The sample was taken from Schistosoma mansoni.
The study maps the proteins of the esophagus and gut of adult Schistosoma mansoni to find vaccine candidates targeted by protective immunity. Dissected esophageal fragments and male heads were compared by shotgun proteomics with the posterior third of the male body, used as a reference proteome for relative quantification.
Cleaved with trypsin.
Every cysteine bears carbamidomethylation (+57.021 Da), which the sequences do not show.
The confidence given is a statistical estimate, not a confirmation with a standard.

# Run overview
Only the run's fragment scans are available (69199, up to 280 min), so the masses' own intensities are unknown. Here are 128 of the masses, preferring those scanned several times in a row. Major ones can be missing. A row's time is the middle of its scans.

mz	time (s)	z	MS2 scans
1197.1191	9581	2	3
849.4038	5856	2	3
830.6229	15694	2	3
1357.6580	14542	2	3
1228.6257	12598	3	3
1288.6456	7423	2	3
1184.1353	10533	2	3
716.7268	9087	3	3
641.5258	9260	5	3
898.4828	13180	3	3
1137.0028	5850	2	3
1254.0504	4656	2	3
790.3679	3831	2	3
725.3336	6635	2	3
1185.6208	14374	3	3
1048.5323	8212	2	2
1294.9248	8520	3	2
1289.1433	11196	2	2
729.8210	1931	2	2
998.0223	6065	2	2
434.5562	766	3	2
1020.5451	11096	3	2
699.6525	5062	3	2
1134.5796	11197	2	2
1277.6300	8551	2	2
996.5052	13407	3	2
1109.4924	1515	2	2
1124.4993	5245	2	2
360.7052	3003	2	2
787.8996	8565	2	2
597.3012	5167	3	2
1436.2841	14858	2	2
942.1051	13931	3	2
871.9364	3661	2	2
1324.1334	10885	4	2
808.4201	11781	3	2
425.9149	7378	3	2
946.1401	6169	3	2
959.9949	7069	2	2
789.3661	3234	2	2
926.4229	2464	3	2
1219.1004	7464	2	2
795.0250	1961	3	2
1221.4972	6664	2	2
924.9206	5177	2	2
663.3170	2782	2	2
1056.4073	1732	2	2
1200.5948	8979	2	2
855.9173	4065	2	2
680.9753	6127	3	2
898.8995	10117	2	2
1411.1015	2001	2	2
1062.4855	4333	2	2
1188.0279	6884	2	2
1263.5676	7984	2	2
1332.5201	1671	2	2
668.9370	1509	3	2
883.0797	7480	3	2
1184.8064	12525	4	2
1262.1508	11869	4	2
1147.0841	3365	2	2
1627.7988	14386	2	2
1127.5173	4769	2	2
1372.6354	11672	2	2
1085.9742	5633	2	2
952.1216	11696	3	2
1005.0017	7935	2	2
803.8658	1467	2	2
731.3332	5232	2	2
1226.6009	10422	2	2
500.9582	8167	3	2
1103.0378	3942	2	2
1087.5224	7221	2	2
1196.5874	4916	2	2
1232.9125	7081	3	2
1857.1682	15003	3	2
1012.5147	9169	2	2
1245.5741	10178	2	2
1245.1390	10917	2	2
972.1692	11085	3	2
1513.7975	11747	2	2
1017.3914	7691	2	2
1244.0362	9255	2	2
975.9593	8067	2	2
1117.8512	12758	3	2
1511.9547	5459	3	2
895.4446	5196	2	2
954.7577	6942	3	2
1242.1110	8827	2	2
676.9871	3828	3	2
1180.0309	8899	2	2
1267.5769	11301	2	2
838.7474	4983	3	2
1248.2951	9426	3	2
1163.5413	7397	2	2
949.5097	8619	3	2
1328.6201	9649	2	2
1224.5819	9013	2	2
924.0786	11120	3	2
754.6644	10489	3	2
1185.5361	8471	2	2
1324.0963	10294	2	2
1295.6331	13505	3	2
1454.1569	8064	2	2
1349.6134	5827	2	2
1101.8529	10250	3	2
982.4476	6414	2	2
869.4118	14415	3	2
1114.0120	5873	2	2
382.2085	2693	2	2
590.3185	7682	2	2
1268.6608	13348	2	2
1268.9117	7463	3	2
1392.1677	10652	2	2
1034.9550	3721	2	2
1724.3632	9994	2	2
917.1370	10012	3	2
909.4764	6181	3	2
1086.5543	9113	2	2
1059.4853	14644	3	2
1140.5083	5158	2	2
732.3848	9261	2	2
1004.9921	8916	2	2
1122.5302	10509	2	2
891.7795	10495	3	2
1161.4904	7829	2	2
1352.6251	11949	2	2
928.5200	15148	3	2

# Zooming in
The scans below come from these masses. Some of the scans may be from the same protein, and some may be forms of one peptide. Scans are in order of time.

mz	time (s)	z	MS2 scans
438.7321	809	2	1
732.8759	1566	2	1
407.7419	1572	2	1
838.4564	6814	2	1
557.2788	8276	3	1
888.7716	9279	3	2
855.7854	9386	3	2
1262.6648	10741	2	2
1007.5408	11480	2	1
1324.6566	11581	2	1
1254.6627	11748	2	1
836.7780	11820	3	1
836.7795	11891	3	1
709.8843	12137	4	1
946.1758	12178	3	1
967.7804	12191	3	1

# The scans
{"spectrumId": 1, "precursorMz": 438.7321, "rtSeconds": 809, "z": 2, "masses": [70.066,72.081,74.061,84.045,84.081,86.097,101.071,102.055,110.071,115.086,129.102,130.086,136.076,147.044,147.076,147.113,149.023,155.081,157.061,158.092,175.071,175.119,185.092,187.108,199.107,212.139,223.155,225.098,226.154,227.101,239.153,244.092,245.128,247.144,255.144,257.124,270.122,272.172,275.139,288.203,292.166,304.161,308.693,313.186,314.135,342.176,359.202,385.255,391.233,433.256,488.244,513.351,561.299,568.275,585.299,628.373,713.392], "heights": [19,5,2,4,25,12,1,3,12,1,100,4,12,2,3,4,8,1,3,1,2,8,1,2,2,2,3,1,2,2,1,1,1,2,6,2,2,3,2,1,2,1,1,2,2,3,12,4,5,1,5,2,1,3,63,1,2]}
Assignments: y1 at 175.119, y2 at 272.172, y3 at 359.202, y4 at 488.244, y5 at 585.299, y6 at 713.392, b2 at 292.166, y1-17 at 158.092, y2-17 at 255.144, y3-17 at 342.176, y5-17 at 568.275, b2-17 at 275.139, PES internal at 314.135, immonium P at 70.066, immonium E-18 at 84.045, immonium K-17 at 84.081, immonium E at 102.055, immonium Y at 136.076
Assignment: YKPESPR
How sure: 0.99

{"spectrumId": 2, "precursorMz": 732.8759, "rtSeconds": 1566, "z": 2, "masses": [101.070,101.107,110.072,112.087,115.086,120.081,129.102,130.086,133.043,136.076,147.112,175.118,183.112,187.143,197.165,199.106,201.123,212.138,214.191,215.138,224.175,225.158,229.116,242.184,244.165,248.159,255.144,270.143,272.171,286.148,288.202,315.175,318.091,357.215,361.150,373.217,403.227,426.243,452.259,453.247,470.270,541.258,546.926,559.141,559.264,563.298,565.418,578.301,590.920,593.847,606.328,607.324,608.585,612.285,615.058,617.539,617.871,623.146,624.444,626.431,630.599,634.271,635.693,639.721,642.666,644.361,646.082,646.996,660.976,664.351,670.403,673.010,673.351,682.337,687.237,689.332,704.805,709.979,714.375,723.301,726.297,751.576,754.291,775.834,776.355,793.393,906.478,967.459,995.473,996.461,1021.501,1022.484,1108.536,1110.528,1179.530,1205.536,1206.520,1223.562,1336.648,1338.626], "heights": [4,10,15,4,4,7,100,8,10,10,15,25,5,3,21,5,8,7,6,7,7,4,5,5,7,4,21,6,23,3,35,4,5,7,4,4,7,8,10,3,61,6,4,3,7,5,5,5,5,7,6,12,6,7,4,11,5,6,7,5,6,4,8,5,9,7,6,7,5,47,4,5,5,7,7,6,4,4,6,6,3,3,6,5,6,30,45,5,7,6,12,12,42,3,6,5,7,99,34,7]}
Assignments: y1 at 175.118, y2 at 272.171, y3 at 373.217, y4 at 470.270, y5 at 607.324, y6 at 664.351, y7 at 793.393, y8 at 906.478, y9 at 1021.501, y10 at 1108.536, y11 at 1223.562, y11(2+) at 612.285, y12 at 1336.648, b2 at 242.184, b3 at 357.215, b5 at 559.264, b9 at 995.473, y2-17 at 255.144, y4-18 at 452.259, y4-17 at 453.247, y7-17 at 776.355, y11-18 at 1205.536, y11-17 at 1206.520, b2-18 at 224.175, b2-17 at 225.158, b5-18 at 541.258, a1 at 101.107, a2 at 214.191, PT internal at 199.106, ID-28 internal at 201.123, ID internal at 229.116, DSD internal at 318.091, immonium H at 110.072, immonium R-17 at 112.087
Assignment: KIDSDLEGHPTPR
How sure: 0.99

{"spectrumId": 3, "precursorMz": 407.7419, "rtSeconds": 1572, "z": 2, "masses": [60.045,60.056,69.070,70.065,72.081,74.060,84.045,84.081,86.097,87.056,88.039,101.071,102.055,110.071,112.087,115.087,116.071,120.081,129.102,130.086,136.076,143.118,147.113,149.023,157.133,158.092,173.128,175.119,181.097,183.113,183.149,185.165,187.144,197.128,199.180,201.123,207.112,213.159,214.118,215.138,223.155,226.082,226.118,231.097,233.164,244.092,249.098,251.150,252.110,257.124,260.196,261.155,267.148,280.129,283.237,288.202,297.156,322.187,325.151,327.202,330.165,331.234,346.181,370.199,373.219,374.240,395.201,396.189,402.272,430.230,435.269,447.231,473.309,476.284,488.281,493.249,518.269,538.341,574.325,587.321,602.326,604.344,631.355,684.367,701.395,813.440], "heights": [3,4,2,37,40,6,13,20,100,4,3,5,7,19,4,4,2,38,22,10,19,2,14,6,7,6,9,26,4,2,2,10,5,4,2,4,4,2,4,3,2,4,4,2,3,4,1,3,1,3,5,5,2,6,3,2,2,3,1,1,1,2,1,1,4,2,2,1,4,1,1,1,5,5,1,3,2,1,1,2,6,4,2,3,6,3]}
Assignments: y1 at 175.119, y4 at 488.281, y5 at 602.326, b2 at 213.159, b3 at 327.202, y1-17 at 158.092, a2 at 185.165, immonium V at 72.081, immonium E-18 at 84.045, immonium L/I at 86.097, immonium N at 87.056, immonium E at 102.055, immonium R-17 at 112.087
Assignment: VINELAR
How sure: 0.50

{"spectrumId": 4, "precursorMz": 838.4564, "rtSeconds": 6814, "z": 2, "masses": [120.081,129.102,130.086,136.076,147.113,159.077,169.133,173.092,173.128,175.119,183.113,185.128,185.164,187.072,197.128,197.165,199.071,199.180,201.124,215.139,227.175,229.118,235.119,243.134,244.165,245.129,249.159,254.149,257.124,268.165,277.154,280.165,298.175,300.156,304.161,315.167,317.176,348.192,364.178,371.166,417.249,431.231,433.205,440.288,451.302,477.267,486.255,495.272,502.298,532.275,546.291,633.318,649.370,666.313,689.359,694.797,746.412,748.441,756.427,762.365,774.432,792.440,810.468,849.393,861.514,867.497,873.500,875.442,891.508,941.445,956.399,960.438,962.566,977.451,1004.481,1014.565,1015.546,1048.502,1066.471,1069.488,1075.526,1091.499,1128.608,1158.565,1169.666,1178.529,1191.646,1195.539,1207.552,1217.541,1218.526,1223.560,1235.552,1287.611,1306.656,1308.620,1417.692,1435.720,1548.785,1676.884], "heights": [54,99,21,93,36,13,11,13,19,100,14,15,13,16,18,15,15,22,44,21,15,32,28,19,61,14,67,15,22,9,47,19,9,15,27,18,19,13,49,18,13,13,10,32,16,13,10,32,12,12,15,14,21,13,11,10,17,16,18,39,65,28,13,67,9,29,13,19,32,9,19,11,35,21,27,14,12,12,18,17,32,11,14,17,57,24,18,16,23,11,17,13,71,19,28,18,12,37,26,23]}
Assignments: y1 at 147.113, y2 at 244.165, y4 at 440.288, y8 at 810.468, y9 at 867.497, y10 at 1014.565, y11 at 1128.608, b2 at 277.154, b3 at 348.192, y1-18 at 129.102, y1-17 at 130.086, b4-18 at 431.231, a2 at 249.159, APV internal at 268.165, PTT internal at 300.156, TVN internal at 315.167, immonium F at 120.081, immonium Y at 136.076
Assignment: YLATVNFGPTTAPVPK
How sure: 0.99

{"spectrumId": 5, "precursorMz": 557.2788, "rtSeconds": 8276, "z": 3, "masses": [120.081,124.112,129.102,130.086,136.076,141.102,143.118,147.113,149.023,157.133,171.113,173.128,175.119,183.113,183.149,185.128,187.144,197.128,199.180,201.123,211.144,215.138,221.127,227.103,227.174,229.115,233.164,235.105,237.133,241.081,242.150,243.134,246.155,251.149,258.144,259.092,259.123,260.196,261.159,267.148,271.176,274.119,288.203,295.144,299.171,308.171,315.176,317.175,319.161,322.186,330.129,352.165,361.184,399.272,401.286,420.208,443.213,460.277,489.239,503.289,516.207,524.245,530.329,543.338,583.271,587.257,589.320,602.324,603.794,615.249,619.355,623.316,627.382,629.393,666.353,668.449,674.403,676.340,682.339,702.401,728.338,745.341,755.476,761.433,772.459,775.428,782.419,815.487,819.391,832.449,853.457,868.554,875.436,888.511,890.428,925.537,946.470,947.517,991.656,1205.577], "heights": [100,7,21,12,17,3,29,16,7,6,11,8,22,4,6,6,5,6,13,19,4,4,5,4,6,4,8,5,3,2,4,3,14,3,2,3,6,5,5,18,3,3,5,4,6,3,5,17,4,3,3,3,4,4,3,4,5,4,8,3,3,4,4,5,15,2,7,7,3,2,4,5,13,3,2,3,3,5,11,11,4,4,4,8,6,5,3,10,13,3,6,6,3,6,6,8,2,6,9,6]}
Assignments: y1 at 147.113, y3 at 319.161, y4 at 420.208, y5 at 583.271, y6 at 682.339, y7 at 819.391, y8 at 890.428, y11 at 1205.577, b2 at 295.144, b3 at 352.165, b12(2+) at 676.340, y1-18 at 129.102, y1-17 at 130.086, a2 at 267.148, GIS internal at 258.144, AHV internal at 308.171, IAH internal at 322.186, immonium F at 120.081, immonium Y at 136.076
Assignment: FFGISDIAHVYTGDK
How sure: 0.99

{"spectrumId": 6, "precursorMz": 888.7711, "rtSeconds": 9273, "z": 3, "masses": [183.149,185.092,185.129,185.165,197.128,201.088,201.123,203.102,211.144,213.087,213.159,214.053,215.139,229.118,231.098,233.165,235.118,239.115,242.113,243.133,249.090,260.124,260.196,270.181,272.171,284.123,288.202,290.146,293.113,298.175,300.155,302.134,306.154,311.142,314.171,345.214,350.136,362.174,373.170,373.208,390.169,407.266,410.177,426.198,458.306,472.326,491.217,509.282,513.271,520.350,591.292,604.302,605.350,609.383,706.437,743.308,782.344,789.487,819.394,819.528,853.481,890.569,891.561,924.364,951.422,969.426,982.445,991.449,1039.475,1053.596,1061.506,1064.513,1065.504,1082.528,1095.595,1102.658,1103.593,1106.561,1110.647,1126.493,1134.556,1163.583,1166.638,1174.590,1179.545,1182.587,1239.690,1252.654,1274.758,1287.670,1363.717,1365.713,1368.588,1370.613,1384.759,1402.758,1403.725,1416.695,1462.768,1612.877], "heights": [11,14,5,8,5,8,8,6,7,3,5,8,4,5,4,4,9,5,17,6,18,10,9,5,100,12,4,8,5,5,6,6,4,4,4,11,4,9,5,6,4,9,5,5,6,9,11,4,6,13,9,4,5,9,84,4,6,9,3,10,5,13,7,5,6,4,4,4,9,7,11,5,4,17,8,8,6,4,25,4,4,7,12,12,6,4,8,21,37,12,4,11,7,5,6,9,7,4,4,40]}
Assignments: y2 at 260.196, y3 at 407.266, y4 at 520.350, y6 at 706.437, y7 at 853.481, y9 at 1095.595, y10 at 1166.638, y20(2+) at 1082.528, b3 at 302.134, b4 at 373.170, b9 at 782.344, y6-17(2+) at 345.214, y7-64 at 789.487, b3-18 at 284.123, b5-18 at 426.198, LAE internal at 314.171, EIM[+15.9949] internal at 390.169
Assignment: ATEAAGSGHPTSCASLAEIM[+15.9949]SVLFLK
How sure: 0.90

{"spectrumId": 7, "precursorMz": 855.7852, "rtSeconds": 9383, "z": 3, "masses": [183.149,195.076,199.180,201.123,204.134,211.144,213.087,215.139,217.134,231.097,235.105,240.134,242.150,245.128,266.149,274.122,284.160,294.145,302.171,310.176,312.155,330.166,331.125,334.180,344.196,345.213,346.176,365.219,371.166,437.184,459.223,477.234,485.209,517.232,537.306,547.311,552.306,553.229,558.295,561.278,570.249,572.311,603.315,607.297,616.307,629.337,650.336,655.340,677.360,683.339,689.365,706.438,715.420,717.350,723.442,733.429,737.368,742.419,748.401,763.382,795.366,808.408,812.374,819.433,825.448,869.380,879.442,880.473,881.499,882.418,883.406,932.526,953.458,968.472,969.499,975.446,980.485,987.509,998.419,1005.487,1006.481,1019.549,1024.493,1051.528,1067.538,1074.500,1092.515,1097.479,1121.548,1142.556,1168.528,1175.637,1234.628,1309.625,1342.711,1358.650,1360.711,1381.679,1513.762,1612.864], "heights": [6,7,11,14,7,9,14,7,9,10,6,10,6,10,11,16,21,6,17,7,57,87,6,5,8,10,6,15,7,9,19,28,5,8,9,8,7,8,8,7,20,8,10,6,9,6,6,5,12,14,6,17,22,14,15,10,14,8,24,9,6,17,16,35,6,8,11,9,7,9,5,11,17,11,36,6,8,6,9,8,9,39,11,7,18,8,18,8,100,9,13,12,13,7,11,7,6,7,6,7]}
Assignments: none made
Assignment: unidentified

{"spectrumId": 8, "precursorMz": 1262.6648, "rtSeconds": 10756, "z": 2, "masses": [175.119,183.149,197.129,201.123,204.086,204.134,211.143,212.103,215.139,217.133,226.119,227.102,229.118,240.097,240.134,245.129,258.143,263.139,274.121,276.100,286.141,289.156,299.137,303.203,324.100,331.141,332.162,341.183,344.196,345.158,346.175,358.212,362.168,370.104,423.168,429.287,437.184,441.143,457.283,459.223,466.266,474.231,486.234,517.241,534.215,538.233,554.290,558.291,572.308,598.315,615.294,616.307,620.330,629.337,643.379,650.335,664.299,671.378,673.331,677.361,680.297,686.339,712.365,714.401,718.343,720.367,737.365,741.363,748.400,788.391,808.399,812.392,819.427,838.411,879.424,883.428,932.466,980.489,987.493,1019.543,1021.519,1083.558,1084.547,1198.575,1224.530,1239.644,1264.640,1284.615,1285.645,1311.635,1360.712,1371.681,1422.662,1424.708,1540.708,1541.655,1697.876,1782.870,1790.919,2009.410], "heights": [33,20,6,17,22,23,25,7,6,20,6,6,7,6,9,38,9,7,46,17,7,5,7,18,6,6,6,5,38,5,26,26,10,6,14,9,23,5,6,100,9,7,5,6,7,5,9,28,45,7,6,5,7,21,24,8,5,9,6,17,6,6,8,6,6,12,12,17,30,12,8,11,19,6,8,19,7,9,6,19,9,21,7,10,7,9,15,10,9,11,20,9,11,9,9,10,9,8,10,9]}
Assignments: y2 at 204.134, y3 at 303.203, y4 at 466.266, y7 at 741.363, y8 at 812.392, y9 at 883.428, y11 at 1083.558, y13 at 1239.644, y13(2+) at 620.330, y15 at 1424.708, b2 at 211.143, b3 at 358.212, b4 at 457.283, b5 at 572.308, b6 at 671.378, y7-64 at 677.361, y8-64 at 748.400, b5-18 at 554.290, a2 at 183.149, a4 at 429.287, a6 at 643.379, GSL-18 internal at 240.134, GSL internal at 258.143, AGM[+15.9949] internal at 276.100, DVA internal at 286.141, PFV internal at 344.196, PFVD internal at 459.223, PFVDV internal at 558.291
Assignment: LPFVDVATGSLGQGVSIAAGM[+15.9949]AYVGK
How sure: 0.99

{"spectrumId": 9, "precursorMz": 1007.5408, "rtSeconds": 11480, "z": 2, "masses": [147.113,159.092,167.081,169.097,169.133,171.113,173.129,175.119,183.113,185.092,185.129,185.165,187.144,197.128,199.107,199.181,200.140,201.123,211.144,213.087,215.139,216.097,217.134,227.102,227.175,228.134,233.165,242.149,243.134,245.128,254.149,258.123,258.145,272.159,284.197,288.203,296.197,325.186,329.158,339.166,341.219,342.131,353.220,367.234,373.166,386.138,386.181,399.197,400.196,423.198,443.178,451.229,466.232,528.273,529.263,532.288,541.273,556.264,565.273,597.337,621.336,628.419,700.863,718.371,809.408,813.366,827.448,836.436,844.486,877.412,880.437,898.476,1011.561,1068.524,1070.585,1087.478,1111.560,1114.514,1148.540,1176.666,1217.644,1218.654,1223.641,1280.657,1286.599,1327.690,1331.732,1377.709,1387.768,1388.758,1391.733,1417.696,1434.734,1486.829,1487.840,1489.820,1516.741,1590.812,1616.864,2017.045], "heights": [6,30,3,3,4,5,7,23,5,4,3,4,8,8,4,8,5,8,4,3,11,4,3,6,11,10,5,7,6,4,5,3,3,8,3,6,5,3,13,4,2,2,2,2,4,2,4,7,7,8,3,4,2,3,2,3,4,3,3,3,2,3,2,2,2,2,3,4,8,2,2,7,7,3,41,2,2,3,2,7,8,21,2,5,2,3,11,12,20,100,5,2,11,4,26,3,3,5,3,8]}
Assignments: y1 at 175.119, y2 at 288.203, y5 at 628.419, y7 at 844.486, y9 at 1070.585, y10 at 1217.644, y12 at 1387.768, y13 at 1486.829, b3 at 329.158, b4 at 400.196, y7-17 at 827.448, LLN internal at 341.219, WAQ internal at 386.181, PESE internal at 443.178, PESEL internal at 556.264, immonium W at 159.092
Assignment: AAWAQVGLFPESELLNLR
How sure: 0.99

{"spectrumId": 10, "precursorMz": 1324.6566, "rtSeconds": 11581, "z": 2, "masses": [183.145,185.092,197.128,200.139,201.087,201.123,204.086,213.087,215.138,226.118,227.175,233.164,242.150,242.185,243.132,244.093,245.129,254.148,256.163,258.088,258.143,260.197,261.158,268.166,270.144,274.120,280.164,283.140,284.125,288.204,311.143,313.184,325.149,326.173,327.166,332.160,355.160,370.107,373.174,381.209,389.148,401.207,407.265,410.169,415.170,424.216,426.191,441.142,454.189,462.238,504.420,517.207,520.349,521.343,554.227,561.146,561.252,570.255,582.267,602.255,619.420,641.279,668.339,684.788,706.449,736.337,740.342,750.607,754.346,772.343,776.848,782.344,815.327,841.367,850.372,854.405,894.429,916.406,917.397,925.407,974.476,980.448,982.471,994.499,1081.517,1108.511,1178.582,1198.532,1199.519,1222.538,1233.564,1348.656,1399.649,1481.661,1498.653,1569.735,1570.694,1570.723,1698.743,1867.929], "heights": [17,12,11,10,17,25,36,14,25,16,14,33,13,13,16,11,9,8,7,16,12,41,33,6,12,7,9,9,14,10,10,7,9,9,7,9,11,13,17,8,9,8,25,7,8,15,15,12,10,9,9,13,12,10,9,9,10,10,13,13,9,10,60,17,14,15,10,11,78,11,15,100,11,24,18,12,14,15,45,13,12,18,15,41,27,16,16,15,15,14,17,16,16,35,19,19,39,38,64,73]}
Relative to scan 6, the neutral mass is about 15.99 Da lighter. The peaks in common include that scan's b4, b9, y2, y3, y4 and y6.
Assignments: y2 at 260.197, y3 at 407.265, y4 at 520.349, y5 at 619.420, y6 at 706.449, b4 at 373.174, b9 at 782.344, b11 at 980.448, b16 at 1498.653, b18 at 1698.743, y2-18 at 242.185, b3-18 at 284.125, b4-18 at 355.160, b7-18 at 570.255, a9 at 754.346, SLAE internal at 401.207, PTSCA internal at 517.207
Assignment: ATEAAGSGHPTSCASLAEIMSVLFLK
How sure: 0.90

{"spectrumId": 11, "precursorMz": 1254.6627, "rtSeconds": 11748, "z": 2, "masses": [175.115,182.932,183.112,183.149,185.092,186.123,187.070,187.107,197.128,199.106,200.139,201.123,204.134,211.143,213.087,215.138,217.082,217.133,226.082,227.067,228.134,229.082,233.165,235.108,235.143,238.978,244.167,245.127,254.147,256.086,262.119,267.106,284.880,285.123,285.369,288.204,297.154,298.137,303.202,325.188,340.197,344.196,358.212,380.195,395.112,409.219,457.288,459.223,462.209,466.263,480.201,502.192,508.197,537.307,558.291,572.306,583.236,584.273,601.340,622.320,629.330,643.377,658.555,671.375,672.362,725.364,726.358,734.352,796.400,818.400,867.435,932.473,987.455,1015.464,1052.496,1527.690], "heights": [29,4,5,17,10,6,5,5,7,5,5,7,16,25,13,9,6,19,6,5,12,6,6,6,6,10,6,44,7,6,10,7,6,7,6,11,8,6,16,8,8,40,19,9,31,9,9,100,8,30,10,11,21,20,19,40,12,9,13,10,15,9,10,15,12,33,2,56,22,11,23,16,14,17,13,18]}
Compared with scan 8, this peptide measures about 16.00 Da lighter. The peaks in common include scan 8's b2, b3, b5, b6, y2, y3 and y4. Shifted by that mass: scan 8's y7 to 725.364, y8 to 796.400, y9 to 867.435.
Assignments: y2 at 204.134, y3 at 303.202, y4 at 466.263, y5 at 537.307, y7 at 725.364, y8 at 796.400, y9 at 867.435, b2 at 211.143, b3 at 358.212, b5 at 572.306, b6 at 671.375, y2-18 at 186.123, y2-17 at 187.107, b3-18 at 340.197, a2 at 183.149, a6 at 643.377, PFV internal at 344.196, PFVD internal at 459.223, PFVDV internal at 558.291, PFVDVA internal at 629.330
Assignment: LPFVDVATGSLGQGVSIAAGMAYVGK
How sure: 0.90

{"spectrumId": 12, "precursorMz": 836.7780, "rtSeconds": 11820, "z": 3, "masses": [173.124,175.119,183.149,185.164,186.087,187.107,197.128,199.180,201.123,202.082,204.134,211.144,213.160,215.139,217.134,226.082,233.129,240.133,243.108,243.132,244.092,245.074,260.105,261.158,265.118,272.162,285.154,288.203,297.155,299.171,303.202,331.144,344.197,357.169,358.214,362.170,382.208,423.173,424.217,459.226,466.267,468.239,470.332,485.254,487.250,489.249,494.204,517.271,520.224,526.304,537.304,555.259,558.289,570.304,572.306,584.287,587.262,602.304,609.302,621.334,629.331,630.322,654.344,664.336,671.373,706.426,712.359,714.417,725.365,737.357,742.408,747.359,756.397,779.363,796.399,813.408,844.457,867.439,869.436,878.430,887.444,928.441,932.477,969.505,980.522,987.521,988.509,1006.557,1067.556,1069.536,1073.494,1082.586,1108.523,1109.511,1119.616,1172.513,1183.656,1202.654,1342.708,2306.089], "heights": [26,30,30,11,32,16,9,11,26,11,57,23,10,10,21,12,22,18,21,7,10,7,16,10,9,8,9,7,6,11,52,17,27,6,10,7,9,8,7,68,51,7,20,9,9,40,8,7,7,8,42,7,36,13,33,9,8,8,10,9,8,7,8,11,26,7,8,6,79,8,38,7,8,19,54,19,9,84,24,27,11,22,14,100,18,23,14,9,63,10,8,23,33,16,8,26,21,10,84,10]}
Same neutral mass as scan 11, in a different charge state. Recurring here: scan 11's b6, y2, y3, y4, y5, y7, y8 and y9.
Assignments: y2 at 204.134, y3 at 303.202, y4 at 466.267, y5 at 537.304, y7 at 725.365, y8 at 796.399, y9 at 867.439, y10 at 980.522, y11 at 1067.556, b2 at 211.144, b3 at 358.214, b5 at 572.306, b6 at 671.373, b7 at 742.408, b10 at 987.521, b14 at 1342.708, y2-17 at 187.107, b10-18 at 969.505, b11-18 at 1082.586, a2 at 183.149, a7 at 714.417, GQ internal at 186.087, SL internal at 201.123, GQG internal at 243.108, AGM internal at 260.105, VAT internal at 272.162, QGV internal at 285.154, LGQ internal at 299.171, AAGM internal at 331.144, PFV internal at 344.197, FVD internal at 362.170, PFVD internal at 459.226, PFVDV internal at 558.289, PFVDVA internal at 629.331
Assignment: LPFVDVATGSLGQGVSIAAGMAYVGK
How sure: 0.99

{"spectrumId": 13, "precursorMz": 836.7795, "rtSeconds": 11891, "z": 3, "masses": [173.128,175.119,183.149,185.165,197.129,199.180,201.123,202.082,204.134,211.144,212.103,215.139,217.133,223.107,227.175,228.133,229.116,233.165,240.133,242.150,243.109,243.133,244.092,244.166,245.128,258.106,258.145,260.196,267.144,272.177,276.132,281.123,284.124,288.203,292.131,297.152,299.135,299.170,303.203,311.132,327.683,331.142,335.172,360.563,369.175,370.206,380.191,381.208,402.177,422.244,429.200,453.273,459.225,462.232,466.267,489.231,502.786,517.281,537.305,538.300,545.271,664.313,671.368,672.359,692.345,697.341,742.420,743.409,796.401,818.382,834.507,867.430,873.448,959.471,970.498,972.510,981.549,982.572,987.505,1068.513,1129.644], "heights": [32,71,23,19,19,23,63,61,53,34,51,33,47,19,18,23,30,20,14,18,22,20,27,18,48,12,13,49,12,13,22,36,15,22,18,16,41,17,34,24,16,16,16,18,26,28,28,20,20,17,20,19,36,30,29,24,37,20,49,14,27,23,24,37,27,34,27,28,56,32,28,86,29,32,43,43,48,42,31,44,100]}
The same precursor as scan 12. Shared peaks include that scan's b7, b10, y2, y3, y4, y5, y8 and y9.
Assignments: y2 at 204.134, y3 at 303.203, y4 at 466.267, y5 at 537.305, y8 at 796.401, y9 at 867.430, b2 at 211.144, b6 at 671.368, b7 at 742.420, b10 at 987.505, a2 at 183.149
Assignment: LPFVDVATGSLGQGVSIAAGMAYVGK
How sure: 0.90

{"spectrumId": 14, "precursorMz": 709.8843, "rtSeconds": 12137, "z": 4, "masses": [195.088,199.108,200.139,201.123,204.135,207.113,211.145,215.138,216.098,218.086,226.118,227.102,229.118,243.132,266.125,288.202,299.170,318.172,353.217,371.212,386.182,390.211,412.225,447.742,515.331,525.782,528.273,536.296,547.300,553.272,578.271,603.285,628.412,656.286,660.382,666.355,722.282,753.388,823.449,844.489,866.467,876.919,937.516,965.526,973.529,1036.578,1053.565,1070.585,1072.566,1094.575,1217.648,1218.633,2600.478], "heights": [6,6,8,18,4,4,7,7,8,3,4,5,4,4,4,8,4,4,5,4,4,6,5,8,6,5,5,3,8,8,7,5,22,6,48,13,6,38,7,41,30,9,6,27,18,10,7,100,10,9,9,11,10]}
Compared with scan 9, this peptide measures about 822.44 Da heavier. Shared peaks include that scan's y2, y5, y7, y9 and y10.
Assignments: y2 at 288.202, y4 at 515.331, y5 at 628.412, y7 at 844.489, y8 at 973.529, y9 at 1070.585, y10 at 1217.648, b2 at 195.088, b3 at 266.125, b6 at 547.300, b7 at 660.382, b8 at 823.449, b8(2+) at 412.225, b9(2+) at 447.742, b10 at 965.526, y9-17 at 1053.565, PE-28 internal at 199.108, PI internal at 211.145, EL-28 internal at 215.138, PE internal at 227.102, EL internal at 243.132, AQV internal at 299.170, AAPI internal at 353.217, WAQ internal at 386.182
Assignment: GHAAPILYAAWAQVGLFPESELLNLR
How sure: 0.99

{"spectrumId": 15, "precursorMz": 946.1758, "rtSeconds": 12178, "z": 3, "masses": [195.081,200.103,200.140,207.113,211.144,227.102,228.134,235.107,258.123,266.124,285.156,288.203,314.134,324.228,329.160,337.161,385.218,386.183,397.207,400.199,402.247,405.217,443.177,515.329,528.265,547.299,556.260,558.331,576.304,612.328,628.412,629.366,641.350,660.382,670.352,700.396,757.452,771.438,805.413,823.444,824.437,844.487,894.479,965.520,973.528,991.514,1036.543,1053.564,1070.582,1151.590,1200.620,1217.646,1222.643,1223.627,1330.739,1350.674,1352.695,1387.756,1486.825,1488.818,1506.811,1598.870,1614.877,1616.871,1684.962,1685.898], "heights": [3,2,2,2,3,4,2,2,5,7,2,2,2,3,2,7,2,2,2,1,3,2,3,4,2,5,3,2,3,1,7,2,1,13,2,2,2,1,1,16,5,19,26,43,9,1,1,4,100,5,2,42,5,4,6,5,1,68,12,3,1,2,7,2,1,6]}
Same neutral mass as scan 14, at another charge. Shared peaks include that scan's b10, y2, y4, y5, y7, y8, y9 and y10.
Assignments: y2 at 288.203, y3 at 402.247, y4 at 515.329, y5 at 628.412, y6 at 757.452, y7 at 844.487, y8 at 973.528, y9 at 1070.582, y10 at 1217.646, y11 at 1330.739, y12 at 1387.756, y13 at 1486.825, y14 at 1614.877, y15 at 1685.898, b3 at 266.124, b4 at 337.161, b6 at 547.299, b7 at 660.382, b8 at 823.444, b9 at 894.479, b10 at 965.520, b11 at 1151.590, b11(2+) at 576.304, b12 at 1222.643, y3-17 at 385.218, y9-17 at 1053.564, y10-17 at 1200.620, AQ internal at 200.103, QV-28 internal at 200.140, YA-28 internal at 207.113, PI internal at 211.144, PE internal at 227.102, QV internal at 228.134, YA internal at 235.107, AW internal at 258.123, QVG internal at 285.156, PES internal at 314.134, PIL internal at 324.228, AAW internal at 329.160, WAQ internal at 386.183, AAWA internal at 400.199, PESE internal at 443.177, PESEL internal at 556.260, PILYA internal at 558.331, PILYAA internal at 629.366
Assignment: GHAAPILYAAWAQVGLFPESELLNLR
How sure: 0.99

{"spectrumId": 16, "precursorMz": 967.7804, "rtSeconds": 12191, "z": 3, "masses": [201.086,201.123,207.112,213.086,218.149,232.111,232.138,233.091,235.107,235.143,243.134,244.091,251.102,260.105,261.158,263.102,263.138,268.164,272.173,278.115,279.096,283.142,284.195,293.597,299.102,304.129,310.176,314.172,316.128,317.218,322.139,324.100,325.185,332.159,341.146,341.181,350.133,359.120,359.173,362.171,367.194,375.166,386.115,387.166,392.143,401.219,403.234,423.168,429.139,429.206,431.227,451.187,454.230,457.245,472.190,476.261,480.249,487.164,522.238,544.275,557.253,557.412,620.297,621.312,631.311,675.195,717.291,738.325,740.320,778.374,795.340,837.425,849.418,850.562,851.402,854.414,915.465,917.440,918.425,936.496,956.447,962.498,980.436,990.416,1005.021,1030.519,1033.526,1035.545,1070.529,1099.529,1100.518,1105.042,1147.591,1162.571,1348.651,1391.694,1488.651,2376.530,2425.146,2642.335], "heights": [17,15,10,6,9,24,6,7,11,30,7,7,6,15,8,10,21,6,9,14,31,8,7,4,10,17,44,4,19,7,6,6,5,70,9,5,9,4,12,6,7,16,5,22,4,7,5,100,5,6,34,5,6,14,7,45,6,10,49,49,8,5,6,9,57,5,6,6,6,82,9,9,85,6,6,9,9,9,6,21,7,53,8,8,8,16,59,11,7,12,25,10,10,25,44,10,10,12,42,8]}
Assignments: y2 at 310.176, y3 at 457.245, y4 at 544.275, y5 at 631.311, y6 at 778.374, y7 at 849.418, y8 at 962.498, y9 at 1033.526, y10 at 1162.571, y11 at 1348.651, b2 at 263.138, b3 at 423.168, b4 at 522.238, b5 at 621.312, a2 at 235.143, EA internal at 201.086, SI internal at 201.123, FS-28 internal at 207.112, CV-28 internal at 232.111, FS internal at 235.107, CV internal at 260.105, FSS-18 internal at 304.129, EAL internal at 314.172, WE internal at 316.128, FSS internal at 322.139, YC internal at 324.100, GDGE internal at 359.120, CVV internal at 359.173, WEA internal at 387.166, ALAF internal at 403.234
Assignment: VYCVVGDGESTEGSIWEALAFSSFYK
How sure: 0.99

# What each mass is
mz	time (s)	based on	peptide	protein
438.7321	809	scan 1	YKPESPR	transketolase (A0A5K4F1T0)
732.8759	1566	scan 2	KIDSDLEGHPTPR	transketolase (A0A5K4F1T0)
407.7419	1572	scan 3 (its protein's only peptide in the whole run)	VINELAR (uncertain)	Putative rho GTPase (A0A3Q0KPD9), if the peptide is right (rests on one peptide)
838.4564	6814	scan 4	YLATVNFGPTTAPVPK	Putative beta-galactosidase (A0A3Q0KCC6)
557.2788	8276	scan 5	FFGISDIAHVYTGDK	Putative beta-galactosidase (A0A3Q0KCC6)
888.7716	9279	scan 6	ATEAAGSGHPTSCASLAEIM[+15.9949]SVLFLK	transketolase (A0A5K4F1T0)
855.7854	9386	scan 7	no label	-
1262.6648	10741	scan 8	LPFVDVATGSLGQGVSIAAGM[+15.9949]AYVGK	transketolase (A0A5K4F1T0)
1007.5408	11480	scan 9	AAWAQVGLFPESELLNLR	transketolase (A0A5K4F1T0)
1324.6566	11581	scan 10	ATEAAGSGHPTSCASLAEIMSVLFLK	transketolase (A0A5K4F1T0)
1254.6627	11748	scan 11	LPFVDVATGSLGQGVSIAAGMAYVGK	transketolase (A0A5K4F1T0)
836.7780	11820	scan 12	LPFVDVATGSLGQGVSIAAGMAYVGK	transketolase (A0A5K4F1T0)
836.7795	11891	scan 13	LPFVDVATGSLGQGVSIAAGMAYVGK	transketolase (A0A5K4F1T0)
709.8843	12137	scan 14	GHAAPILYAAWAQVGLFPESELLNLR	transketolase (A0A5K4F1T0)
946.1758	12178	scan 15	GHAAPILYAAWAQVGLFPESELLNLR	transketolase (A0A5K4F1T0)
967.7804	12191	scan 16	VYCVVGDGESTEGSIWEALAFSSFYK	transketolase (A0A5K4F1T0)

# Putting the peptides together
- Scans 1, 2, 6, 8, 9, 10, 11, 12, 13, 14, 15 and 16: 7 peptides of transketolase (A0A5K4F1T0). These scans cover residues 21-46, 50-56, 68-132 and 141-166 of its 624 residues.
- Scans 4 and 5: 2 peptides of Putative beta-galactosidase (A0A3Q0KCC6). These scans cover residues 197-212 and 392-406 of its 589 residues.